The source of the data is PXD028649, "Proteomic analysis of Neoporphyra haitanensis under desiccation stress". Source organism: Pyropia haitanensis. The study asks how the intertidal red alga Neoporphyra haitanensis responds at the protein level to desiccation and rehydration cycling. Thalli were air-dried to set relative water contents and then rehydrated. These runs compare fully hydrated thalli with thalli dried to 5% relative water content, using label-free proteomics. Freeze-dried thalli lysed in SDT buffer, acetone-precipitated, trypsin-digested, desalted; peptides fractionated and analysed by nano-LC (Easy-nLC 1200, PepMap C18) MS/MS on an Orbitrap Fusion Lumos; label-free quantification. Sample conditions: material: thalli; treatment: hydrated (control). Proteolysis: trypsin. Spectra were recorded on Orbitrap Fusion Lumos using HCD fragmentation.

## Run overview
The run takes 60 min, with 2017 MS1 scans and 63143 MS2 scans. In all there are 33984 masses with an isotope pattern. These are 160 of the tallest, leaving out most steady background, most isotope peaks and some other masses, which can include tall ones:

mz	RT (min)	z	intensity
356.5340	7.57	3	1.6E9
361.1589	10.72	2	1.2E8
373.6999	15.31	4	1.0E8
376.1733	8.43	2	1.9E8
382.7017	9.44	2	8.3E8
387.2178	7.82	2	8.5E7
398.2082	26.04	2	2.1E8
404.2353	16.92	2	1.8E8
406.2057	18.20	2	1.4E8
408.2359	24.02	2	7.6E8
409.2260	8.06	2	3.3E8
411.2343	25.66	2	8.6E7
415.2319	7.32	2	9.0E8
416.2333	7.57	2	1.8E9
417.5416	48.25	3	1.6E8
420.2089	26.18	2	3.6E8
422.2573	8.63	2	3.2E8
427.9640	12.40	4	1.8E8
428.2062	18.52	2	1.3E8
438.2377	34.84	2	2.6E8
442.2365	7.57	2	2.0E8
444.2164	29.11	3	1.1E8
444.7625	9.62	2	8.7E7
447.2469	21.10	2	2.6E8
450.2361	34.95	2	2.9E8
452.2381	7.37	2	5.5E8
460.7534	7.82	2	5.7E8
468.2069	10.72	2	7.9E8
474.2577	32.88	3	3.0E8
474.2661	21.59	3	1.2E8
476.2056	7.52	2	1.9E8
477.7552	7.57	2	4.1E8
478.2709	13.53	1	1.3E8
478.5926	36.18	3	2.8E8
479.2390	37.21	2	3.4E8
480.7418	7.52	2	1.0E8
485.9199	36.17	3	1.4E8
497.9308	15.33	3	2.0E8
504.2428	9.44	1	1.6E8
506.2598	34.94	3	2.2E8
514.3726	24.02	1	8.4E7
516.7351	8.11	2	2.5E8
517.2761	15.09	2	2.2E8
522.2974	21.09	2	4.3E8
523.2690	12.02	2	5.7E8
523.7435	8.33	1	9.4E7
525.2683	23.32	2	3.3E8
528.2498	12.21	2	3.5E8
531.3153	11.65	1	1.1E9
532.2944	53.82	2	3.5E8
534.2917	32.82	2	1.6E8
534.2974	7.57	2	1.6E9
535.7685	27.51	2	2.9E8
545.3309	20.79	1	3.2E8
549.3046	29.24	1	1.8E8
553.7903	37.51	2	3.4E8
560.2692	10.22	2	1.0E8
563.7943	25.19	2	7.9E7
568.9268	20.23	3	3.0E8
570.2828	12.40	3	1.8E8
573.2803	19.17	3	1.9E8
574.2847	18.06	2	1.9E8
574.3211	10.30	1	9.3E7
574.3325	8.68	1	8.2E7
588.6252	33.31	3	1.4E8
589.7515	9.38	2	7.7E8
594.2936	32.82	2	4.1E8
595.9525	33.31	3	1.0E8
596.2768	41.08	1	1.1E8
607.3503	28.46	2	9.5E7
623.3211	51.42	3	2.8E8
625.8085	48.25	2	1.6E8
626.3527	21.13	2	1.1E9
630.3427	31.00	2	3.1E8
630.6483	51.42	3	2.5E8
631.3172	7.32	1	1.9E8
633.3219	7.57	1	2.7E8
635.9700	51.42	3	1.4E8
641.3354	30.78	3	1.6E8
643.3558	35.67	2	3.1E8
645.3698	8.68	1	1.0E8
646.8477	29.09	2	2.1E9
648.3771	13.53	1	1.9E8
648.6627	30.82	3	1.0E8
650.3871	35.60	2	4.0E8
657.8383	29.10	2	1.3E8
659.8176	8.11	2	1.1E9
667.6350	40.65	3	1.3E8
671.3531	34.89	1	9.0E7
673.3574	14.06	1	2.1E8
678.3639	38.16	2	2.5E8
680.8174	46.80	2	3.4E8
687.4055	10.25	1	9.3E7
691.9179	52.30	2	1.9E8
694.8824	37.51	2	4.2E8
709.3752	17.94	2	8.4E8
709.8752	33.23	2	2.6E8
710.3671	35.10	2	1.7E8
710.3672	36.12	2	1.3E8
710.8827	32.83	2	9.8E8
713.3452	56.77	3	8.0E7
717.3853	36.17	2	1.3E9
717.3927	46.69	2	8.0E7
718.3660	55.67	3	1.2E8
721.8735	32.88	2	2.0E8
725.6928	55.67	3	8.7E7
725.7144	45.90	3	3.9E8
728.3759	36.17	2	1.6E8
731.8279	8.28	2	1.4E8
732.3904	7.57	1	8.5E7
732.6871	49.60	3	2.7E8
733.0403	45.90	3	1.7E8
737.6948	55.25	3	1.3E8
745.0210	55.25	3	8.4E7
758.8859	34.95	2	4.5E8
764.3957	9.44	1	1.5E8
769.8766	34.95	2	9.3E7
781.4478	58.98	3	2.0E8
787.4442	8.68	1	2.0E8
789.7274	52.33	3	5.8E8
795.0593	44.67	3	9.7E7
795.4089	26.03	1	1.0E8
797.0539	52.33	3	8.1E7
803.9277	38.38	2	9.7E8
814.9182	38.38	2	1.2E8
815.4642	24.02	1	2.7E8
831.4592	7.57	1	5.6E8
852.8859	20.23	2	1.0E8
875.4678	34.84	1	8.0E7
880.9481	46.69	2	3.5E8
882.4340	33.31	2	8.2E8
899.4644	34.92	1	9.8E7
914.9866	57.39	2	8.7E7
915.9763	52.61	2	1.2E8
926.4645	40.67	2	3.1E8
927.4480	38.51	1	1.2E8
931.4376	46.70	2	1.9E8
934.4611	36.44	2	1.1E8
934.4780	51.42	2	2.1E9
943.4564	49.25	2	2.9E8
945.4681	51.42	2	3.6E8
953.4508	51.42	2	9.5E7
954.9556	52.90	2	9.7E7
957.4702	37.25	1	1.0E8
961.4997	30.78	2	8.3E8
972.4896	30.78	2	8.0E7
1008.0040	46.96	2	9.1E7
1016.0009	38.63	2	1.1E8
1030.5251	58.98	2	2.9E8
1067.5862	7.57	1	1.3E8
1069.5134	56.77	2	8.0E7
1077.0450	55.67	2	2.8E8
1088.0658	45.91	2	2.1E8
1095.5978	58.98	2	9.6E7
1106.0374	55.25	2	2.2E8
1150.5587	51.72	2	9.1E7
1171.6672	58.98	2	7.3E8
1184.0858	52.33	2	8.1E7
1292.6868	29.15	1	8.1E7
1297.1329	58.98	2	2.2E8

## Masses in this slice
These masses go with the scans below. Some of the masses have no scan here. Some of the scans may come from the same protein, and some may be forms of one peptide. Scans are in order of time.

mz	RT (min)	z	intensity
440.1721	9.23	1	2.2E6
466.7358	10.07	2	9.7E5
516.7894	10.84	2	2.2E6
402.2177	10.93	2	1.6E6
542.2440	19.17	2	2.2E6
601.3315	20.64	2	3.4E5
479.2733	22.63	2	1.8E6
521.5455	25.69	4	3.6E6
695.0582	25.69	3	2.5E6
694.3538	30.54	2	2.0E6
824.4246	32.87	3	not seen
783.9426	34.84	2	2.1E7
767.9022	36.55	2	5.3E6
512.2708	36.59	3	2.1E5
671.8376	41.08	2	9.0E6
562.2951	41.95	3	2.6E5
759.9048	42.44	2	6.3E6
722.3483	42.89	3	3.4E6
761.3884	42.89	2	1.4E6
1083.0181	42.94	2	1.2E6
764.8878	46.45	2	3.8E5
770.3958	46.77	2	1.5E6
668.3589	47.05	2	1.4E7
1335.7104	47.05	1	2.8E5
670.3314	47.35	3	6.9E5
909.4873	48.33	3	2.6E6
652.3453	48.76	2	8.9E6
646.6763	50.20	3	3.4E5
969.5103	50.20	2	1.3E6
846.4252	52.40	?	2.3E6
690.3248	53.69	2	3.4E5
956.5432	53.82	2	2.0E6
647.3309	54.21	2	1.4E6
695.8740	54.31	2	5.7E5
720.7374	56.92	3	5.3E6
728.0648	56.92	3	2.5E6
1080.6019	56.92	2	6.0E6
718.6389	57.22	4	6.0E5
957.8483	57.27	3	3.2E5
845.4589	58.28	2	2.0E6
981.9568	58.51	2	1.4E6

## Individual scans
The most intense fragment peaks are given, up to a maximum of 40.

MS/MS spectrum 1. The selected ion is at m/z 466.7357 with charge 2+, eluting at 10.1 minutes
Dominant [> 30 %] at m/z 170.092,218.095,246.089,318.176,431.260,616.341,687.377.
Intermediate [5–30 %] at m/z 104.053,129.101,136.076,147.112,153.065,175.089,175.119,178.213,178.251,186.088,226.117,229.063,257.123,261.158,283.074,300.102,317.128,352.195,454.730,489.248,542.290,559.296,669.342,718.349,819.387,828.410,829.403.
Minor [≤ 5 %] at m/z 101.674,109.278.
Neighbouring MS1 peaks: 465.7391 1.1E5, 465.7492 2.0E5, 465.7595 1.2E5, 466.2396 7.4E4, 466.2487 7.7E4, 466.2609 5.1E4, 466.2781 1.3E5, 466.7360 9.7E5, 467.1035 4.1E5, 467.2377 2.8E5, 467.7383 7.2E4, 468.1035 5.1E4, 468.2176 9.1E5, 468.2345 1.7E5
First choice: NMAGQLGNK (confidence 99%)
Protein: Large ribosomal subunit protein uL3c (rpl3, M9PRT1, Pyropia haitanensis)
What each peak is:
y1: 147.112
y2: 261.158
y3: 318.176
y4: 431.260
y6: 616.341
y7: 687.377
b2: 246.089
b3: 317.128
y1-H2O: 129.101
y5-NH3: 542.290
b2-NH3: 229.063
b3-NH3: 300.102
a2: 218.095
internal-GQ: 186.088
internal-AGQ: 257.123
immonium M: 104.053

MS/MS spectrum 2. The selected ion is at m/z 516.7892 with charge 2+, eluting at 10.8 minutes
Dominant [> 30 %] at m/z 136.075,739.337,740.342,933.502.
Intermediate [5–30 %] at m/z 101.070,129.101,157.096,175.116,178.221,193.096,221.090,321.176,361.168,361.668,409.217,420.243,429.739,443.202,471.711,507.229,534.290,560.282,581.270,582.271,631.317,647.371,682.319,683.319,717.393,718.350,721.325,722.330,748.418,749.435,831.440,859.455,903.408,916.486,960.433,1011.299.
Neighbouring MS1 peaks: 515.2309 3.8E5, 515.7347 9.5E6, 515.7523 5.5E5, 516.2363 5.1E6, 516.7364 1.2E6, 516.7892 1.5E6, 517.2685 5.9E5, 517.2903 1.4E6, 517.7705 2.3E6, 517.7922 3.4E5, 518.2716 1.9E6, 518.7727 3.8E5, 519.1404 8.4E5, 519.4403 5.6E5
First choice: VGQTINVSSK (confidence 99%)
Protein: Large ribosomal subunit protein uL3c (rpl3, M9PRT1, Pyropia haitanensis)
What each peak is:
y3: 321.176
y4: 420.243
y5: 534.290
y6: 647.371
y7: 748.418
y9: 933.502
b2: 157.096
y8-NH3: 859.455
y8-H2O++: 429.739
a2: 129.101
immonium Q: 101.070

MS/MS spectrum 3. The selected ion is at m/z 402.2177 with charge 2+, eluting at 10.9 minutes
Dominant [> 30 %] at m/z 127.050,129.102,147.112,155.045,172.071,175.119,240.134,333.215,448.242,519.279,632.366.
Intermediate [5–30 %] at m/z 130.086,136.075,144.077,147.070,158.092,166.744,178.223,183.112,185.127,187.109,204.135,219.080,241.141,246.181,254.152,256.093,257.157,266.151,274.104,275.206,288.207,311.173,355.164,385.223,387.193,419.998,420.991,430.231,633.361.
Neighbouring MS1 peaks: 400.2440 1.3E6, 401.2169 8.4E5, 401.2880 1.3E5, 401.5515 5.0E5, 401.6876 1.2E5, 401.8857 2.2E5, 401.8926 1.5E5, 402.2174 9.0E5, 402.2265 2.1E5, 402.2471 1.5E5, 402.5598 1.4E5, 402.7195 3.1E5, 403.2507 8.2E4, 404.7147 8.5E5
First choice: GNLGESVK (confidence 80%)
Protein: Uncharacterized protein (I4F81_001454, A0ACC3BLN8, Pyropia yezoensis), if the peptide is right
What each peak is:
y1: 147.112
y2: 246.181
y3: 333.215
y5: 519.279
y6: 632.366
b2: 172.071
y1-H2O: 129.102
y1-NH3: 130.086
b2-NH3: 155.045
a2: 144.077
a3: 257.157
internal-SV: 187.109
internal-GES-H2O: 256.093
internal-GES: 274.104

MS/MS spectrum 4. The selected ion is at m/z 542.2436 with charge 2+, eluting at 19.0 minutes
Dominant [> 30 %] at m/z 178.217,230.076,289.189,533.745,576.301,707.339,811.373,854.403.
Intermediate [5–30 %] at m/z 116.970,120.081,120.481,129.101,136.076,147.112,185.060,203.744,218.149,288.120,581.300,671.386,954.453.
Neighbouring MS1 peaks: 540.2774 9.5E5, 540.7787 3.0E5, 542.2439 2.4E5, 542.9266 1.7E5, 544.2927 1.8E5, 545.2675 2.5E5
First choice: DNFMSAEAAK (confidence 99%)
Protein: Uncharacterized protein (I4F81_008442, A0ACC3C6S4, Pyropia yezoensis)
What each peak is:
y1: 147.112
y2: 218.149
y3: 289.189
y6: 576.301
y7: 707.339
y8: 854.403
b2: 230.076
y1-H2O: 129.101
internal-SAE: 288.120
immonium F: 120.081

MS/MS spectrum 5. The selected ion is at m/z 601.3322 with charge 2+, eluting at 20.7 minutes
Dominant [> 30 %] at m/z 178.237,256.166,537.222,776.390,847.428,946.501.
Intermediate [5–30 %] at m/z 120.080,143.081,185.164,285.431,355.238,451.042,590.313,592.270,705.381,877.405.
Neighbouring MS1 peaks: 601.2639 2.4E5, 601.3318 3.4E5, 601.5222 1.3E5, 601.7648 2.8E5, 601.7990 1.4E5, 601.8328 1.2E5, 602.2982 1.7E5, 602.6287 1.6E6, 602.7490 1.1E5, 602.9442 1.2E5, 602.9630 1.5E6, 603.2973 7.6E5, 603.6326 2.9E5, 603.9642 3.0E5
First choice: AALVAADAASVSR (confidence 90%)
Protein: Uncharacterized protein (I4F81_001818, A0ACC3BNZ3, Pyropia yezoensis)
What each peak is:
y8: 776.390
y9: 847.428
y10: 946.501
b2: 143.081
b3: 256.166
b4: 355.238

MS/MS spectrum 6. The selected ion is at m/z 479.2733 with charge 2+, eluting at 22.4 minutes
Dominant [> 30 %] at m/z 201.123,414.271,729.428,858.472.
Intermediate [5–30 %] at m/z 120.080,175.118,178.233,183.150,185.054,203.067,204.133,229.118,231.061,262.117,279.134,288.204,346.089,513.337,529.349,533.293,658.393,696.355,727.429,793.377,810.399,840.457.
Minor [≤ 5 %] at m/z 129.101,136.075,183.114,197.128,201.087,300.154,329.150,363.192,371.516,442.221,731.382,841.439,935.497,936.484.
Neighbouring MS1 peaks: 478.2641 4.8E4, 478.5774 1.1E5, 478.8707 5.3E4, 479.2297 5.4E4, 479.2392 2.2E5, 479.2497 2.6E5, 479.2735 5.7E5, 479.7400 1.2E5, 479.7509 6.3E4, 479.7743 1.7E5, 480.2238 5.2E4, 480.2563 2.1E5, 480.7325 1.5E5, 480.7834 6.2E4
First choice: VEAEQILR (confidence 99%)
Protein: Uncharacterized protein (I4F81_008442, A0ACC3C6S4, Pyropia yezoensis)
What each peak is:
y1: 175.118
y2: 288.204
y4: 529.349
y5: 658.393
y6: 729.428
y7: 858.472
b2: 229.118
b3: 300.154
y7-H2O: 840.457
y7-NH3: 841.439
a2: 201.123
internal-EA: 201.087

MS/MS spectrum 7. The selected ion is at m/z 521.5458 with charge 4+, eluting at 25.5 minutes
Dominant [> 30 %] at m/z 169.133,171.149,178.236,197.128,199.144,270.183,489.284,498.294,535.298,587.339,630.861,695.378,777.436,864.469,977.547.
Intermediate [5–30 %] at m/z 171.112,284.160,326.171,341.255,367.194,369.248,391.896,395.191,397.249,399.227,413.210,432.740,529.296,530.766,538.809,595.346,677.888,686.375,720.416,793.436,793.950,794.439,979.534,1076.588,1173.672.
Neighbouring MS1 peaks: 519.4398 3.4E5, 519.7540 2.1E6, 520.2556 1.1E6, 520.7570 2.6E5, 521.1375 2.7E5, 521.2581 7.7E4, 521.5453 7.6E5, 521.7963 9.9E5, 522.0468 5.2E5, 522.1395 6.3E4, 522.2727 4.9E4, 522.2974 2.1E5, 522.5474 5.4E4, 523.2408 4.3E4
First choice: VVAVEPVESPVLSGGKPGPHK (confidence 99%)
Protein: Uncharacterized protein (I4F81_009630, A0ACC3CA54, Pyropia yezoensis)
What each peak is:
y5: 535.298
y7: 720.416
y8: 777.436
y9: 864.469
y9++: 432.740
y10: 977.547
y10++: 489.284
y11++: 538.809
y12: 1173.672
y12++: 587.339
y12+++: 391.896
y13++: 630.861
y14++: 695.378
y16++: 793.436
y16+++: 529.296
b2: 199.144
b3: 270.183
b4: 369.248
b5: 498.294
b6: 595.346
y14-H2O++: 686.375
a2: 171.149
a4: 341.255
internal-PV-CO: 169.133
internal-VA: 171.112
internal-PV: 197.128
internal-SPV: 284.160
internal-VEP: 326.171
internal-VAVE: 399.227

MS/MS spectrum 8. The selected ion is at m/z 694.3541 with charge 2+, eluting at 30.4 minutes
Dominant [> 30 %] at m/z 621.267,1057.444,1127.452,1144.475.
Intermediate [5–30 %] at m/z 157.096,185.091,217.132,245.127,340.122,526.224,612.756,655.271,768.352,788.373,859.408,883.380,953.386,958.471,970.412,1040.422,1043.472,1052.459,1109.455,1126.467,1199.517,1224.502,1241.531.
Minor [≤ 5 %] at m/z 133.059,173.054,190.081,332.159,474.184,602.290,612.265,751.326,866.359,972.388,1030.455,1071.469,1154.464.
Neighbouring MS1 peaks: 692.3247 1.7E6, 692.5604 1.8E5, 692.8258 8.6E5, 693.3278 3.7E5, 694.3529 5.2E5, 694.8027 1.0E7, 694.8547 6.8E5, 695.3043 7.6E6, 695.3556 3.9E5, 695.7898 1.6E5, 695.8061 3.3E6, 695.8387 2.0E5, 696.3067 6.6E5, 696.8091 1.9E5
First choice: ASVTAVAWSPDGAR (confidence 90%)
Protein: Uncharacterized protein (I4F81_004665, A0ACC3BWL1, Pyropia yezoensis)
What each peak is:
y6: 602.290
y7: 788.373
y8: 859.408
y9: 958.471

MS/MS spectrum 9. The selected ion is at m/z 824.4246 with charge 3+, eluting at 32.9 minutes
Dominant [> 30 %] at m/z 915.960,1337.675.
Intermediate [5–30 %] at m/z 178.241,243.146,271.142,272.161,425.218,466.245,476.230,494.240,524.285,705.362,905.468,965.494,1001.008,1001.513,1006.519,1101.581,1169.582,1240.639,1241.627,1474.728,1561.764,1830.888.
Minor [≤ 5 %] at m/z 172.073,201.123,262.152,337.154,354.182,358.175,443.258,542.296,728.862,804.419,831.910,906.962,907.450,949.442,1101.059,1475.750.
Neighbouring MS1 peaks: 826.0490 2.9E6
First choice: GGGVSLAVPATSHPAYTTVTVNESR (confidence 99%)
Protein: Uncharacterized protein (I4F81_004665, A0ACC3BWL1, Pyropia yezoensis)
What each peak is:
y2: 262.152
y6: 705.362
y7: 804.419
y8: 905.468
y9: 1006.519
y10: 1169.582
y11: 1240.639
y12: 1337.675
y13: 1474.728
y14: 1561.764
y15++: 831.910
y17: 1830.888
y17++: 915.960
y18++: 965.494
y19++: 1001.008
y21++: 1101.059
b3: 172.073
b4: 271.142
b5: 358.175
b7: 542.296
y13-H2O++: 728.862
y17-H2O++: 906.962
y17-NH3++: 907.450
b7-H2O: 524.285
a4: 243.146
internal-SL: 201.123
internal-SLA: 272.161
internal-PATSH: 494.240
y19++ isotope: 1001.513

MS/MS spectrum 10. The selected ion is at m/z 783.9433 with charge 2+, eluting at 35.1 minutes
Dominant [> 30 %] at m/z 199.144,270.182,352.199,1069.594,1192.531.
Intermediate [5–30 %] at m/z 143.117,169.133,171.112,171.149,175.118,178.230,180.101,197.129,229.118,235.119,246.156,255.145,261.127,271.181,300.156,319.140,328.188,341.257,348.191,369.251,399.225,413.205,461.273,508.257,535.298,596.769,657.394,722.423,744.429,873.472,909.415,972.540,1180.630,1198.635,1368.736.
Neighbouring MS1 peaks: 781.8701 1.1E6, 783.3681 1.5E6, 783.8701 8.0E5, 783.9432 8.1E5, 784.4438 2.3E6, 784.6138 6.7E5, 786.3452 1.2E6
Against scan 7, the neutral mass is about 516.28 Da lighter. Recurring here: scan 7's b2, b3 and b4. Moved by the same mass, divided by the ion's charge: that scan's y9 to 348.191 (y4 here), y10 to 461.273 (y5 here), y12 to 657.394 (y7 here), y16++ to 535.298 (y11++ here).
First choice: VVAVEPVESPVLSGGK (confidence 99%)
Protein: Uncharacterized protein (I4F81_009630, A0ACC3CA54, Pyropia yezoensis)
What each peak is:
y4: 348.191
y5: 461.273
y7: 657.394
y8: 744.429
y9: 873.472
y10: 972.540
y11: 1069.594
y11++: 535.298
y12: 1198.635
y14: 1368.736
b2: 199.144
b3: 270.182
b4: 369.251
y12-H2O: 1180.630
a2: 171.149
a4: 341.257
internal-VA-CO: 143.117
internal-PV-CO: 169.133
internal-VA: 171.112
internal-PV: 197.129
internal-VE: 229.118
internal-AVE: 300.156
internal-VAVE: 399.225
internal-PVES: 413.205

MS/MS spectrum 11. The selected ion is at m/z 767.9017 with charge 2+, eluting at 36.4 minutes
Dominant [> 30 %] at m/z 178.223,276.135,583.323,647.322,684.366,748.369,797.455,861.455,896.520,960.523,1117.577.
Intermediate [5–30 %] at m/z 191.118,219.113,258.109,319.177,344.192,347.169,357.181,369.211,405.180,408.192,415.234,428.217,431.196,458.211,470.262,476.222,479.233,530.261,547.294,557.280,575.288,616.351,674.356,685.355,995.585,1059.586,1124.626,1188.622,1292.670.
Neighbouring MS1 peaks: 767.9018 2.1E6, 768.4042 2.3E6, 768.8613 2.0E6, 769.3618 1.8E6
First choice: AFGAEVVLTPAAGGM[Oxidation]K (confidence 99%)
Protein: Uncharacterized protein (I4F81_009630, A0ACC3CA54, Pyropia yezoensis)
What each peak is:
y4: 408.192
y5: 479.233
y7: 647.322
y8: 748.369
y9: 861.455
y10: 960.523
y11: 1059.586
y12: 1188.622
b2: 219.113
b3: 276.135
b4: 347.169
b5: 476.222
b6: 575.288
b7: 674.356
y4-CH4SO: 344.192
y5-CH4SO: 415.234
y7-CH4SO: 583.323
y8-CH4SO: 684.366
y9-CH4SO: 797.455
y10-CH4SO: 896.520
b5-H2O: 458.211
b6-H2O: 557.280
a2: 191.118
a4: 319.177
a6: 547.294
internal-GAE: 258.109
internal-GAEV: 357.181
internal-FGAE: 405.180

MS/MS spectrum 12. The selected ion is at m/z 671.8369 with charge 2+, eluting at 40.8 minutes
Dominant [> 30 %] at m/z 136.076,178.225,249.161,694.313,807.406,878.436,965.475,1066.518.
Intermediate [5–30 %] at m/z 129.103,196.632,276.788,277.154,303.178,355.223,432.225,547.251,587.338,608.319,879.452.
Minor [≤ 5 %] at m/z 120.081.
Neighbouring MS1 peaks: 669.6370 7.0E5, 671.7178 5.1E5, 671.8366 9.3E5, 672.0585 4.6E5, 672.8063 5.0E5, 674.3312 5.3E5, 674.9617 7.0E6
First choice: YLTSALFDEQR (confidence 99%)
Protein: Uncharacterized protein (I4F81_009630, A0ACC3CA54, Pyropia yezoensis)
What each peak is:
y2: 303.178
y3: 432.225
y4: 547.251
y5: 694.313
y6: 807.406
y7: 878.436
y8: 965.475
y9: 1066.518
b2: 277.154
a2: 249.161
immonium F: 120.081
immonium Y: 136.076

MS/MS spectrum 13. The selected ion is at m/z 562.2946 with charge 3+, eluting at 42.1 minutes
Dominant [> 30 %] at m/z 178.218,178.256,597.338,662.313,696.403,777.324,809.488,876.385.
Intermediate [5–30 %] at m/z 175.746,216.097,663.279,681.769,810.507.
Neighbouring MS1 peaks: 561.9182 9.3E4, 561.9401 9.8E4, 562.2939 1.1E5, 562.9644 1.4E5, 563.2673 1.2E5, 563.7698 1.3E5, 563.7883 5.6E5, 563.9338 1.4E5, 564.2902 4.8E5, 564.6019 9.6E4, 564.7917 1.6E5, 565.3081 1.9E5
First choice: RLPTEVLVDGDEWR (confidence 90%)
Protein: Uncharacterized protein (I4F81_002914, A0ACC3BQP7, Pyropia yezoensis)
What each peak is:
y6: 777.324
y7: 876.385
b5: 597.338
b6: 696.403
b7: 809.488

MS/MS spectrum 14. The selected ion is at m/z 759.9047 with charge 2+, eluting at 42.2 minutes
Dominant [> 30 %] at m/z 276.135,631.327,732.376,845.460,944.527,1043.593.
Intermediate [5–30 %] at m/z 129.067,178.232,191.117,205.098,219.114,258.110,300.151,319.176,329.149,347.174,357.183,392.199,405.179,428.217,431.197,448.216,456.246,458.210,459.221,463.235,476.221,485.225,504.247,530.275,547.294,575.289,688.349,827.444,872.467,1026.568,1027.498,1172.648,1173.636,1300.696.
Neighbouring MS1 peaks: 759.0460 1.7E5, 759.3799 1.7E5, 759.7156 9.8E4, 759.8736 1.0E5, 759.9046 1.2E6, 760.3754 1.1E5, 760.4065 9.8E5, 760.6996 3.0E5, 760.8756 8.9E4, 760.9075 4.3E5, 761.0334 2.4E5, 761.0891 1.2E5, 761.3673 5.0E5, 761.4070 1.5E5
Relative to scan 11, the neutral mass is about 15.99 Da lighter. Recurring here: scan 11's b2, b3, b4, b5 and b6. Shifted by that mass: that scan's y4 to 392.199, y5 to 463.235, y7 to 631.327, y8 to 732.376, y9 to 845.460.
First choice: AFGAEVVLTPAAGGMK (confidence 99%)
Protein: Uncharacterized protein (I4F81_009630, A0ACC3CA54, Pyropia yezoensis)
What each peak is:
y4: 392.199
y5: 463.235
y7: 631.327
y8: 732.376
y9: 845.460
y10: 944.527
y11: 1043.593
y12: 1172.648
y14: 1300.696
b2: 219.114
b3: 276.135
b4: 347.174
b5: 476.221
b6: 575.289
y9-H2O: 827.444
y11-NH3: 1026.568
b5-H2O: 458.210
a2: 191.117
a4: 319.176
a6: 547.294
internal-GA: 129.067
internal-FG: 205.098
internal-GAE: 258.110
internal-FGAE: 405.179

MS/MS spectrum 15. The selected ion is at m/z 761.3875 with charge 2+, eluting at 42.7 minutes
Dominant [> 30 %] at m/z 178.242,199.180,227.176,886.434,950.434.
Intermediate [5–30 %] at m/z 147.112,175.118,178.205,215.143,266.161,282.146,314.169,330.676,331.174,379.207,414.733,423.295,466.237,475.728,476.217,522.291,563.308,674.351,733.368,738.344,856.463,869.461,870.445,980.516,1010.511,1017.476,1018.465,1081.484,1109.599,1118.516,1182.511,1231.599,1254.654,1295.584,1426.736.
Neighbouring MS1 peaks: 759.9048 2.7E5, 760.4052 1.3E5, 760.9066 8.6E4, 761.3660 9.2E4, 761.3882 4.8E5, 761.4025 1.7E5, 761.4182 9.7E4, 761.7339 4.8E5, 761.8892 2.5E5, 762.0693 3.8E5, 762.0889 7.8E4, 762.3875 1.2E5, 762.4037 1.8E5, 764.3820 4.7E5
First choice: LILTMPDSM[Oxidation]SIER (confidence 99%)
Protein: Uncharacterized protein (I4F81_009630, A0ACC3CA54, Pyropia yezoensis)
What each peak is:
y1: 175.118
y6: 738.344
y8: 950.434
y9: 1081.484
y10: 1182.511
y11: 1295.584
b2: 227.176
y10-CH4SO: 1118.516
y11-CH4SO: 1231.599
b4-H2O: 423.295
a2: 199.180

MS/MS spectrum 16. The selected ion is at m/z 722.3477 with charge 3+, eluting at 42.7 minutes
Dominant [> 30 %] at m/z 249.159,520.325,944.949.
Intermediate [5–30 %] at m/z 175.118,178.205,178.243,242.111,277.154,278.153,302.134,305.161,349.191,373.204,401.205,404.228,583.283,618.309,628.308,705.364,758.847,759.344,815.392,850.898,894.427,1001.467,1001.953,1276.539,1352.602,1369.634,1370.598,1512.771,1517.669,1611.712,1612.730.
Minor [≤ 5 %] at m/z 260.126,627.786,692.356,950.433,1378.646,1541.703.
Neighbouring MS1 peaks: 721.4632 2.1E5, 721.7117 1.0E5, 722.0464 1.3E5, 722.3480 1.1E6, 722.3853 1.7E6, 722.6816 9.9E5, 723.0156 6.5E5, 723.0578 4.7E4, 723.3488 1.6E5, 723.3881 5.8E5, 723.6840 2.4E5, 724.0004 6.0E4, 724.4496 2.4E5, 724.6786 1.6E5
First choice: YLTSALFDEQREEAYAMK (confidence 99%)
Protein: Uncharacterized protein (I4F81_009630, A0ACC3CA54, Pyropia yezoensis)
What each peak is:
y2: 278.153
y3: 349.191
y5: 583.283
y10++: 627.786
y12++: 758.847
y13++: 815.392
y14++: 850.898
y15++: 894.427
y16++: 944.949
y17++: 1001.467
b2: 277.154
y11-NH3: 1352.602
y13-NH3: 1612.730
a2: 249.159
internal-TSA: 260.126
y12++ isotope: 759.344

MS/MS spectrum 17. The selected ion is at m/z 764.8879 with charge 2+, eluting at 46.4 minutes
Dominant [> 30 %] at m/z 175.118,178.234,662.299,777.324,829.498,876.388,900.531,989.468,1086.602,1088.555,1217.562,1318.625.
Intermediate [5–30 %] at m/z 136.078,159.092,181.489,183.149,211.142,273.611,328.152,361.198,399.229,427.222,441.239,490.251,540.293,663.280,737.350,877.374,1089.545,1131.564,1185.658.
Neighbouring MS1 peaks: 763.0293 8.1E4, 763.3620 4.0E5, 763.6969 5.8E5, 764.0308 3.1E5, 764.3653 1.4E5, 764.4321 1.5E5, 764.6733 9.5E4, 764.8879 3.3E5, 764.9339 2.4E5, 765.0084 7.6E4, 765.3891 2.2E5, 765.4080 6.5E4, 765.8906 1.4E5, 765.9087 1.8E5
Against scan 13, this peptide measures about 156.10 Da lighter. The peaks in common include that scan's y6 and y7. Moved by the same mass: that scan's b5 to 441.239 (b4 here), b6 to 540.293 (b5 here).
First choice: LPTEVLVDGDEWR (confidence 99%)
Protein: Uncharacterized protein (I4F81_002914, A0ACC3BQP7, Pyropia yezoensis)
What each peak is:
y1: 175.118
y2: 361.198
y5: 662.299
y6: 777.324
y7: 876.388
y8: 989.468
y9: 1088.555
y10: 1217.562
y11: 1318.625
b2: 211.142
b4: 441.239
b5: 540.293
a2: 183.149
internal-PTE: 328.152
immonium W: 159.092

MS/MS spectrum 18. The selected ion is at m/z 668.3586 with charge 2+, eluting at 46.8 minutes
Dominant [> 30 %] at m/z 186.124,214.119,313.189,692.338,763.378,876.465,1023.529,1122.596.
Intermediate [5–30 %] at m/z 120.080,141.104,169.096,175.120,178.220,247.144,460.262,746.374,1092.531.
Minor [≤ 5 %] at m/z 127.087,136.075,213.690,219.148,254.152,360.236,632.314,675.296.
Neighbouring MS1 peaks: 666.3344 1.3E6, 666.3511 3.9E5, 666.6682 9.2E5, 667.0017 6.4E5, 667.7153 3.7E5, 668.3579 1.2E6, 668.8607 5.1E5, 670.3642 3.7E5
First choice: NVVFIAPSFGER (confidence 99%)
Protein: Uncharacterized protein (I4F81_009630, A0ACC3CA54, Pyropia yezoensis)
What each peak is:
y1: 175.120
y6: 692.338
y7: 763.378
y8: 876.465
y9: 1023.529
y10: 1122.596
b2: 214.119
b3: 313.189
b4: 460.262
a2: 186.124
internal-AP-CO: 141.104
internal-AP: 169.096
internal-VF: 247.144
immonium F: 120.080

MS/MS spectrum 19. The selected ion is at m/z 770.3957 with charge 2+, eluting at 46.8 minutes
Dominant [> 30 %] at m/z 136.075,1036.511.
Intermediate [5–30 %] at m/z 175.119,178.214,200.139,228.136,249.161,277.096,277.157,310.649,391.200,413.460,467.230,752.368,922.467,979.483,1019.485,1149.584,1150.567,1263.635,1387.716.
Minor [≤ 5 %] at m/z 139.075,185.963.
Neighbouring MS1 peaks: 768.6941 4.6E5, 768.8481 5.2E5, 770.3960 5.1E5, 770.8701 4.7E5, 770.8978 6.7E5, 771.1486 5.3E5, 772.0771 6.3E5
First choice: YLNIGGGLGIDYER (confidence 99%)
Protein: Uncharacterized protein (I4F81_002914, A0ACC3BQP7, Pyropia yezoensis)
What each peak is:
y1: 175.119
y3: 467.230
y6: 752.368
y8: 922.467
y9: 979.483
y10: 1036.511
y11: 1149.584
y12: 1263.635
b2: 277.157
b3: 391.200
y10-NH3: 1019.485
a2: 249.161
internal-LN-CO: 200.139
internal-LN: 228.136
immonium Y: 136.075

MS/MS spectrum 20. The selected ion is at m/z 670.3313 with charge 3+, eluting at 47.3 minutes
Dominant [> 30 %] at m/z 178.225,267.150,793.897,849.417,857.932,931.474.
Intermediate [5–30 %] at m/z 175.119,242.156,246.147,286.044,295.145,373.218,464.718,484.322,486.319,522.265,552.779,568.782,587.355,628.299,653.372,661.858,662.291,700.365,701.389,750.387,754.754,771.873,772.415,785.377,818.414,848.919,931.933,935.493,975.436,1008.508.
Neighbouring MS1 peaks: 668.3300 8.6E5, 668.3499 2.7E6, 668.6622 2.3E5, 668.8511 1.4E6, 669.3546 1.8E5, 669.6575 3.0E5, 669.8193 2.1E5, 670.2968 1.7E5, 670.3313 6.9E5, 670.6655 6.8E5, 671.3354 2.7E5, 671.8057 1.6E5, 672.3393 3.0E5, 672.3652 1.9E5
First choice: no reliable match

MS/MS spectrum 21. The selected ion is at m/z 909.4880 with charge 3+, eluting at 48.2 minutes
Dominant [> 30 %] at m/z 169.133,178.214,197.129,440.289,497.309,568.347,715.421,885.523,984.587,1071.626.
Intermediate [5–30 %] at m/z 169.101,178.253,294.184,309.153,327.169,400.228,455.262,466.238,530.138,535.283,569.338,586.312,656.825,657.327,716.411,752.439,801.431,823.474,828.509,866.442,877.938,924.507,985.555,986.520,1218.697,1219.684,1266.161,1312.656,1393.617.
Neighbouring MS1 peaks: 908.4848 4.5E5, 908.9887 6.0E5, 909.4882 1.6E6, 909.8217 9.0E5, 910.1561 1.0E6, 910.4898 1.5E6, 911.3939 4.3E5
First choice: PVPAGTKPTVATGSEDFSVGLFAGPPVK (confidence 90%)
Protein: Uncharacterized protein (I4F81_004665, A0ACC3BWL1, Pyropia yezoensis)
What each peak is:
y4: 440.289
y5: 497.309
y6: 568.347
y7: 715.421
y8: 828.509
y9: 885.523
y10: 984.587
y11: 1071.626
y12: 1218.697
b2: 197.129
b3: 294.184
a2: 169.133
internal-PAGT: 327.169
internal-PAGTK: 455.262

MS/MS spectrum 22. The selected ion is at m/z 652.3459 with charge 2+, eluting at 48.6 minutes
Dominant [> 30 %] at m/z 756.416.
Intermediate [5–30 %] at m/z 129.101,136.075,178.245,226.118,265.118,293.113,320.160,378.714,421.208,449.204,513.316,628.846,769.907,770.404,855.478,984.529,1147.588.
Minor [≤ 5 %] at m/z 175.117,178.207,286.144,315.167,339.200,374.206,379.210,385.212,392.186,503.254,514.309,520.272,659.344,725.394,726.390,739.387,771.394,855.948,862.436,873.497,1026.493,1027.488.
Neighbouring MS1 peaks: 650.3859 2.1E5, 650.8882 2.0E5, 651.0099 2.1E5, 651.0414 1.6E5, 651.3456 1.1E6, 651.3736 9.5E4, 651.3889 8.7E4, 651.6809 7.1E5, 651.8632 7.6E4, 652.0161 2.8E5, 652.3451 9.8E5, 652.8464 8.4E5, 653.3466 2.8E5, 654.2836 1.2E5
First choice: GVYEVPWANIR (confidence 99%)
Protein: Uncharacterized protein (I4F81_011516, A0ACC3CGK0, Pyropia yezoensis)
What each peak is:
y1: 175.117
y6: 756.416
y6++: 378.714
y7: 855.478
y8: 984.529
y9: 1147.588
b3: 320.160
b4: 449.204
y6-NH3: 739.387
a2: 129.101
a4: 421.208
internal-YE-CO: 265.118
internal-YE: 293.113
immonium Y: 136.075

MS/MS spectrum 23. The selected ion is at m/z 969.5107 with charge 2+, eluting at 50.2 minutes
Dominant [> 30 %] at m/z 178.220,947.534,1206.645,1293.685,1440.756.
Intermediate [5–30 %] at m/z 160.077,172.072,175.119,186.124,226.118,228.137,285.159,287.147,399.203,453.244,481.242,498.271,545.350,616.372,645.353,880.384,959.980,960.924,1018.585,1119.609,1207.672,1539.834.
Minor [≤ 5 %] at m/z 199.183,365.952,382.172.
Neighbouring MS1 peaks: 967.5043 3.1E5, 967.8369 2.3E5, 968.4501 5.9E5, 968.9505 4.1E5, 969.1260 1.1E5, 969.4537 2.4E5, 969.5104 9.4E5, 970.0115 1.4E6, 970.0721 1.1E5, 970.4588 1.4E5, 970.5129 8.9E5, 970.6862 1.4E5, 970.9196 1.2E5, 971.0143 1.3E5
First choice: GNLNVFSSTAPYAATGVLR (confidence 99%)
Protein: Uncharacterized protein (I4F81_004665, A0ACC3BWL1, Pyropia yezoensis)
What each peak is:
y1: 175.119
y5: 545.350
y6: 616.372
y9: 947.534
y10: 1018.585
y11: 1119.609
y12: 1206.645
y13: 1293.685
y14: 1440.756
y15: 1539.834
b2: 172.072
b3: 285.159
b4: 399.203
b5: 498.271
b4-NH3: 382.172
b5-NH3: 481.242
internal-NL: 228.137

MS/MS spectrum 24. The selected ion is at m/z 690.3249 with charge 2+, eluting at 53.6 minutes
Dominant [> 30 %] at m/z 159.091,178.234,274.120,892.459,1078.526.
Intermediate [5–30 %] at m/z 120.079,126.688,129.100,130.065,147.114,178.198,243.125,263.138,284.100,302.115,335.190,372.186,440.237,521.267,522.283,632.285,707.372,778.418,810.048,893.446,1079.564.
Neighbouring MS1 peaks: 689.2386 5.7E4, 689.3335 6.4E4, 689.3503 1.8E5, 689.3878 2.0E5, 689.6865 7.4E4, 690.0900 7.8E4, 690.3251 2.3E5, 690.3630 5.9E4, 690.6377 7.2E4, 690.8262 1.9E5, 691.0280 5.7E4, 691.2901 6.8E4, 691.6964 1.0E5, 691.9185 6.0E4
First choice: DWWNASVWSTK (confidence 99%)
Protein: Uncharacterized protein (I4F81_004817, A0ACC3BXA3, Pyropia yezoensis)
What each peak is:
y1: 147.114
y3: 335.190
y4: 521.267
y6: 707.372
y7: 778.418
y8: 892.459
y9: 1078.526
b2: 302.115
b2-H2O: 284.100
a2: 274.120
internal-NASV: 372.186
immonium W: 159.091

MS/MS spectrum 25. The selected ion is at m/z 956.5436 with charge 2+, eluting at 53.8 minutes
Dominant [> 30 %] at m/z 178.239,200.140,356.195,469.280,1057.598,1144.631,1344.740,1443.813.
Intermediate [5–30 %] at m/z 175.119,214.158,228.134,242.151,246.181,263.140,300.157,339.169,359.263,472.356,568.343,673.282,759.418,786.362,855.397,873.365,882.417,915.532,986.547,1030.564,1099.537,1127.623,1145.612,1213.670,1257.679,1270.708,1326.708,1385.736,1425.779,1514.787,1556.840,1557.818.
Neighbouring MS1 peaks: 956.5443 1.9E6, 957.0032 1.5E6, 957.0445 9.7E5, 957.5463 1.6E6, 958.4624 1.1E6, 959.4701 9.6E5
First choice: NLQIVSINSENDLLIVK (confidence 99%)
Protein: a variant or close relative of Large ribosomal subunit protein uL3c (rpl3, M9PRT1, Pyropia haitanensis)
What each peak is:
y2: 246.181
y3: 359.263
y4: 472.356
y9: 1030.564
y10: 1144.631
y12: 1344.740
y13: 1443.813
b2: 228.134
b3: 356.195
b4: 469.280
b5: 568.343
y12-H2O: 1326.708
y13-H2O: 1425.779
b3-NH3: 339.169
a2: 200.140
internal-LQ-CO: 214.158
internal-LQ: 242.151

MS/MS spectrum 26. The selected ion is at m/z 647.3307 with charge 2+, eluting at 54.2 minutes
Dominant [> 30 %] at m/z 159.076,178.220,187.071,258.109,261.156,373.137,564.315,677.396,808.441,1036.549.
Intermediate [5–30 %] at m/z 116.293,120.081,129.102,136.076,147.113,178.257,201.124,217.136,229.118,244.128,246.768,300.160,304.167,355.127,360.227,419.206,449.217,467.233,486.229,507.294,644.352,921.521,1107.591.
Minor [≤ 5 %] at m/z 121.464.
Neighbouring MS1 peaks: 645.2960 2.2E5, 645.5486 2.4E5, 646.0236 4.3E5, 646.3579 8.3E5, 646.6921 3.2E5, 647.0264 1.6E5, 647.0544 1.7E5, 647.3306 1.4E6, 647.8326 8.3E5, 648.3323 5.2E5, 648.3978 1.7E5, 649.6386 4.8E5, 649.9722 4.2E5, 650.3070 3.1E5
First choice: DAADIMLGFVNK (confidence 99%)
Protein: Uncharacterized protein (I4F81_002914, A0ACC3BQP7, Pyropia yezoensis)
What each peak is:
y1: 147.113
y2: 261.156
y3: 360.227
y4: 507.294
y5: 564.315
y6: 677.396
y7: 808.441
y8: 921.521
y9: 1036.549
y10: 1107.591
b2: 187.071
b3: 258.109
b4: 373.137
b5: 486.229
y1-H2O: 129.102
y2-NH3: 244.128
b4-H2O: 355.127
a2: 159.076
internal-DI-CO: 201.124
internal-DI: 229.118
internal-GFV: 304.167
immonium F: 120.081

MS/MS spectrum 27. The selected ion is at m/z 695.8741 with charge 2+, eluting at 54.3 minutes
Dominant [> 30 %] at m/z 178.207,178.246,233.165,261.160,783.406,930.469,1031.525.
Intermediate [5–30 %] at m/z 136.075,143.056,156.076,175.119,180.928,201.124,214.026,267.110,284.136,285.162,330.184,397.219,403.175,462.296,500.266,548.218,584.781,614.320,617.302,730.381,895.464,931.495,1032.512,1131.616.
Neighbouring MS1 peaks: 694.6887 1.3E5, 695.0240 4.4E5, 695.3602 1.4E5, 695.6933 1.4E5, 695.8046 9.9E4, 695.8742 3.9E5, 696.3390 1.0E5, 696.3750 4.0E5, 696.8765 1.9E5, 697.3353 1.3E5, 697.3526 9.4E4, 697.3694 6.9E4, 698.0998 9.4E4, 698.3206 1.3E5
First choice: LFVTFGSEILQH (confidence 99%)
Protein: Uncharacterized protein (I4F81_005393, A0ACC3BYP7, Pyropia yezoensis)
What each peak is:
y1: 156.076
y2: 284.136
y3: 397.219
y7: 783.406
y8: 930.469
y9: 1031.525
b2: 261.160
y2-NH3: 267.110
a2: 233.165
internal-VT: 201.124

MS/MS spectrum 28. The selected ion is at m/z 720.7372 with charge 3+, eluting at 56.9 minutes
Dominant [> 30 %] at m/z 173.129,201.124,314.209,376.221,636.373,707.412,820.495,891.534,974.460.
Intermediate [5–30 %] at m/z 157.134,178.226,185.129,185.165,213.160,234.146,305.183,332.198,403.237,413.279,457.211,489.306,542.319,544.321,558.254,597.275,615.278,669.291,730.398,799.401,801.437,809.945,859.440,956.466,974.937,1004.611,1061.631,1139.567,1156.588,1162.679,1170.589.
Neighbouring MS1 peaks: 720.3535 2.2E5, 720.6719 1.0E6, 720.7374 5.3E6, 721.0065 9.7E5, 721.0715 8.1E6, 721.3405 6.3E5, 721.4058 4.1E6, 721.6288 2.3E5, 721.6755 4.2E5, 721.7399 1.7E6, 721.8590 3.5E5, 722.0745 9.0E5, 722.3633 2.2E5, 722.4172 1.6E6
First choice: TVLVEPTSGNTGIALAFIAASK (confidence 99%)
Protein: Uncharacterized protein (I4F81_009630, A0ACC3CA54, Pyropia yezoensis)
What each peak is:
y2: 234.146
y3: 305.183
y4: 376.221
y5: 489.306
y6: 636.373
y7: 707.412
y8: 820.495
y9: 891.534
y10: 1004.611
y11: 1061.631
y12: 1162.679
y17++: 809.945
b2: 201.124
b3: 314.209
b4: 413.279
b5: 542.319
b12: 1156.588
y17-NH3++: 801.437
b12-NH3: 1139.567
a2: 173.129
internal-IA-CO: 157.134
internal-IA: 185.129
internal-VL-CO: 185.165
internal-VL: 213.160
internal-LAF: 332.198
internal-ALAF: 403.237
internal-PTSGNT: 558.254

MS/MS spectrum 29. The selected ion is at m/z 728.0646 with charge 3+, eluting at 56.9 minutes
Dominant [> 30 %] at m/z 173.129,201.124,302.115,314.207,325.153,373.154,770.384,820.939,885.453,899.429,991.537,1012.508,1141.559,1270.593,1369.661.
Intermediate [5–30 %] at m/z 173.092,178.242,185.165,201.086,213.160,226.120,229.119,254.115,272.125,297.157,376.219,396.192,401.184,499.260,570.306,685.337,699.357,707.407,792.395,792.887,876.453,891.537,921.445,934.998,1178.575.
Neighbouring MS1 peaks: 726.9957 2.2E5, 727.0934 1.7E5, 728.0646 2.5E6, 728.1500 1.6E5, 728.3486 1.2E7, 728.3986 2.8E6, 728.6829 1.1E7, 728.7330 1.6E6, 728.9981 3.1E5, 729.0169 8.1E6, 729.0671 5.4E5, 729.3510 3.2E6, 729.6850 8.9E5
First choice: TVLVEPTSGNTGIALAFIAASK + a sodium ion in place of a proton (+21.982 Da) (site open) (confidence 40%)
Protein: Uncharacterized protein (I4F81_009630, A0ACC3CA54, Pyropia yezoensis), if the peptide is right
What each peak is:
y4: 376.219
y7: 707.407
y9: 891.537
y18++: 885.453
y19++: 934.998
y20++: 991.537
b2: 201.124
b3: 314.207
b12: 1178.575
y18-H2O++: 876.453
a2: 173.129

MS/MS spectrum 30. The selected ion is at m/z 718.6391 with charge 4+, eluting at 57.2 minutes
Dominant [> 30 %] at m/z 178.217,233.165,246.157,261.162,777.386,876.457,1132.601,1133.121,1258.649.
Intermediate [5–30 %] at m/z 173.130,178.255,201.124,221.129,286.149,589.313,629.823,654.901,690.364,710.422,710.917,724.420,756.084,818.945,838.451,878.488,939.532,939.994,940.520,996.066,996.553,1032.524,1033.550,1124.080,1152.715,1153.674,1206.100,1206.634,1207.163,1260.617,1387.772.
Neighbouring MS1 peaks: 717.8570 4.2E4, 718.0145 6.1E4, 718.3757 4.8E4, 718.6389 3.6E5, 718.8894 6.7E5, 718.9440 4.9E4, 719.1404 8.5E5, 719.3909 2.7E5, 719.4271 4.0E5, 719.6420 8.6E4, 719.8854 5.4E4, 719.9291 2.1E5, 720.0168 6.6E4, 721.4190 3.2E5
First choice: LFVTFGSEILQHLKPEGVVSTEVDAR (confidence 90%)
Protein: Uncharacterized protein (I4F81_005393, A0ACC3BYP7, Pyropia yezoensis)
What each peak is:
y2: 246.157
y7: 777.386
y8: 876.457
y10: 1032.524
y12: 1258.649
y12++: 629.823
y15++: 818.945
y17++: 939.532
y18++: 996.066
y21++: 1132.601
b2: 261.162
b22++: 1206.634
y5-H2O++: 286.149
y21-NH3++: 1124.080
b17-H2O++: 939.994
b17-NH3++: 940.520
b21-H2O++: 1133.121
a2: 233.165
internal-VT-CO: 173.130
internal-VT: 201.124

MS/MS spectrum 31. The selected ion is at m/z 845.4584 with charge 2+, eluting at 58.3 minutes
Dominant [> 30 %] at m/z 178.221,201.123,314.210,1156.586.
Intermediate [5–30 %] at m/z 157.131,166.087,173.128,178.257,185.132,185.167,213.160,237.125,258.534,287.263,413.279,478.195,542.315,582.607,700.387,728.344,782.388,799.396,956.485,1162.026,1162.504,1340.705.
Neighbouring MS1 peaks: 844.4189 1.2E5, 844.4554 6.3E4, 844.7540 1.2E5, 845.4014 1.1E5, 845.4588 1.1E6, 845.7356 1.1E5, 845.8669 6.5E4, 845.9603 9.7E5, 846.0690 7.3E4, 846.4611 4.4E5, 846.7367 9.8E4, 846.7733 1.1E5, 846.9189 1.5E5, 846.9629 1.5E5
Relative to scan 28, this peptide measures about 470.29 Da lighter. Shared peaks include scan 28's b2, b3, b4, b5 and b12. Moved by the same mass: scan 28's y6 to 166.087 (y1 here), y7 to 237.125 (y2 here).
First choice: TVLVEPTSGNTGIALAF (confidence 99%)
Protein: Uncharacterized protein (I4F81_009630, A0ACC3CA54, Pyropia yezoensis)
What each peak is:
y1: 166.087
y2: 237.125
b2: 201.123
b3: 314.210
b4: 413.279
b5: 542.315
b12: 1156.586
b14: 1340.705
a2: 173.128
internal-VL-CO: 185.167
internal-VL: 213.160

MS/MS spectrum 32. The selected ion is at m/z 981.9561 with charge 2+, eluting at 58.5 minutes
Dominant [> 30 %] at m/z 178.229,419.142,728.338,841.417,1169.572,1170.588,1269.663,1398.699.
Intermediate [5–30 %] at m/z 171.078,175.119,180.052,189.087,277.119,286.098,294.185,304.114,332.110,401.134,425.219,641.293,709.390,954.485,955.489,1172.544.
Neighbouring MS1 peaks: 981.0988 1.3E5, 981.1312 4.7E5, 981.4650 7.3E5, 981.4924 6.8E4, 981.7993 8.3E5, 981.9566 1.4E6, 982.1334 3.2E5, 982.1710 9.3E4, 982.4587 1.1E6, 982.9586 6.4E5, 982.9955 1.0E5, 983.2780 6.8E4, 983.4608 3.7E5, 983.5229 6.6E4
First choice: STDDFEVSQILSTDMFK (confidence 99%)
Protein: Large ribosomal subunit protein uL3c (rpl3, M9PRT1, Pyropia haitanensis)
What each peak is:
y2: 294.185
y3: 425.219
y5: 641.293
y6: 728.338
y7: 841.417
y8: 954.485
y10: 1169.572
b2: 189.087
b3: 304.114
b4: 419.142
b2-H2O: 171.078
b4-H2O: 401.134
internal-FE: 277.119
internal-TDD: 332.110

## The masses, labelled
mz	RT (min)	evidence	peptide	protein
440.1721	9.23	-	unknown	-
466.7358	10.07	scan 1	NMAGQLGNK	rpl3
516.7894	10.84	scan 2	VGQTINVSSK	rpl3
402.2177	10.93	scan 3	GNLGESVK (uncertain)	Uncharacterized protein (A0ACC3BLN8), if the peptide is right
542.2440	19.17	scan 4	DNFMSAEAAK	Uncharacterized protein (A0ACC3C6S4)
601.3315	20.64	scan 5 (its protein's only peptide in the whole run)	AALVAADAASVSR	Uncharacterized protein (A0ACC3BNZ3) (rests on one peptide)
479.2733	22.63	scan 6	VEAEQILR	Uncharacterized protein (A0ACC3C6S4)
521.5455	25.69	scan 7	VVAVEPVESPVLSGGKPGPHK	Uncharacterized protein (A0ACC3CA54)
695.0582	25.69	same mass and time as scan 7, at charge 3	VVAVEPVESPVLSGGKPGPHK	Uncharacterized protein (A0ACC3CA54)
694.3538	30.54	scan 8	ASVTAVAWSPDGAR	Uncharacterized protein (A0ACC3BWL1)
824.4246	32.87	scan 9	GGGVSLAVPATSHPAYTTVTVNESR	Uncharacterized protein (A0ACC3BWL1)
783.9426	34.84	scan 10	VVAVEPVESPVLSGGK	Uncharacterized protein (A0ACC3CA54)
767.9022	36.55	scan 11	AFGAEVVLTPAAGGM[Oxidation]K	Uncharacterized protein (A0ACC3CA54)
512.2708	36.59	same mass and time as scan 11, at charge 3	AFGAEVVLTPAAGGM[Oxidation]K	Uncharacterized protein (A0ACC3CA54)
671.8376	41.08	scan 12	YLTSALFDEQR	Uncharacterized protein (A0ACC3CA54)
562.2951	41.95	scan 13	RLPTEVLVDGDEWR	Uncharacterized protein (A0ACC3BQP7)
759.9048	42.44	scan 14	AFGAEVVLTPAAGGMK	Uncharacterized protein (A0ACC3CA54)
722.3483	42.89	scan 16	YLTSALFDEQREEAYAMK	Uncharacterized protein (A0ACC3CA54)
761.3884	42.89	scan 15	LILTMPDSM[Oxidation]SIER	Uncharacterized protein (A0ACC3CA54)
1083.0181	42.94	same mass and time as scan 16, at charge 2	YLTSALFDEQREEAYAMK	Uncharacterized protein (A0ACC3CA54)
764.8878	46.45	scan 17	LPTEVLVDGDEWR	Uncharacterized protein (A0ACC3BQP7)
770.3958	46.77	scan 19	YLNIGGGLGIDYER	Uncharacterized protein (A0ACC3BQP7)
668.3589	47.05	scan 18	NVVFIAPSFGER	Uncharacterized protein (A0ACC3CA54)
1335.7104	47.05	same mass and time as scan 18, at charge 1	NVVFIAPSFGER	Uncharacterized protein (A0ACC3CA54)
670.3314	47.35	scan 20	unknown	-
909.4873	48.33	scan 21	PVPAGTKPTVATGSEDFSVGLFAGPPVK	Uncharacterized protein (A0ACC3BWL1)
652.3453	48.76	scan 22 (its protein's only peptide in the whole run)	GVYEVPWANIR	Uncharacterized protein (A0ACC3CGK0) (rests on one peptide)
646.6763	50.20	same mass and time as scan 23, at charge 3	GNLNVFSSTAPYAATGVLR	Uncharacterized protein (A0ACC3BWL1)
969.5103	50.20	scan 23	GNLNVFSSTAPYAATGVLR	Uncharacterized protein (A0ACC3BWL1)
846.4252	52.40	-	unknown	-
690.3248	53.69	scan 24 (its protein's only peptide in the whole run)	DWWNASVWSTK	Uncharacterized protein (A0ACC3BXA3) (rests on one peptide)
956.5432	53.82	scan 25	NLQIVSINSENDLLIVK	a variant or close relative of rpl3
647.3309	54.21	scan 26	DAADIMLGFVNK	Uncharacterized protein (A0ACC3BQP7)
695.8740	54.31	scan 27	LFVTFGSEILQH	Uncharacterized protein (A0ACC3BYP7)
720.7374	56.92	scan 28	TVLVEPTSGNTGIALAFIAASK	Uncharacterized protein (A0ACC3CA54)
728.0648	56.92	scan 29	TVLVEPTSGNTGIALAFIAASK, carrying a sodium ion in place of a proton (+21.982 Da) at an undetermined site (only a guess)	Uncharacterized protein (A0ACC3CA54), if the peptide is right
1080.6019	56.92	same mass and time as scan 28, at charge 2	TVLVEPTSGNTGIALAFIAASK	Uncharacterized protein (A0ACC3CA54)
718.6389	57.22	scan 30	LFVTFGSEILQHLKPEGVVSTEVDAR	Uncharacterized protein (A0ACC3BYP7)
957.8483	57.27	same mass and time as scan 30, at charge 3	LFVTFGSEILQHLKPEGVVSTEVDAR	Uncharacterized protein (A0ACC3BYP7)
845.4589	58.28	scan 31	TVLVEPTSGNTGIALAF	Uncharacterized protein (A0ACC3CA54)
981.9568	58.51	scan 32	STDDFEVSQILSTDMFK	rpl3

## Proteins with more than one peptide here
- Scans 1, 2, 25 and 32: 4 peptides of Large ribosomal subunit protein uL3c (rpl3, M9PRT1, Pyropia haitanensis) or of its close relatives.
- Scans 4 and 6: 2 peptides of Uncharacterized protein (I4F81_008442, A0ACC3C6S4, Pyropia yezoensis). These scans cover residues 186-193 and 220-229 of its 245 residues.
- Scans 7, 10, 11, 12, 14, 15, 16, 18, 28 and 31: 9 peptides of Uncharacterized protein (I4F81_009630, A0ACC3CA54, Pyropia yezoensis). These scans cover residues 389-410, 414-426, 432-447, 521-541 and 609-638 of its 640 residues. Scan 29 may belong here too.
- Scans 8, 9, 21 and 23: 4 peptides of Uncharacterized protein (I4F81_004665, A0ACC3BWL1, Pyropia yezoensis). These scans cover residues 182-209, 264-277, 330-348 and 440-464 of its 650 residues.
- Scans 13, 17, 19 and 26: 4 peptides of Uncharacterized protein (I4F81_002914, A0ACC3BQP7, Pyropia yezoensis). These scans cover residues 303-314, 326-339 and 477-490 of its 510 residues.
- Scans 27 and 30: 2 peptides of Uncharacterized protein (I4F81_005393, A0ACC3BYP7, Pyropia yezoensis). These scans cover residues 129-154 of its 373 residues.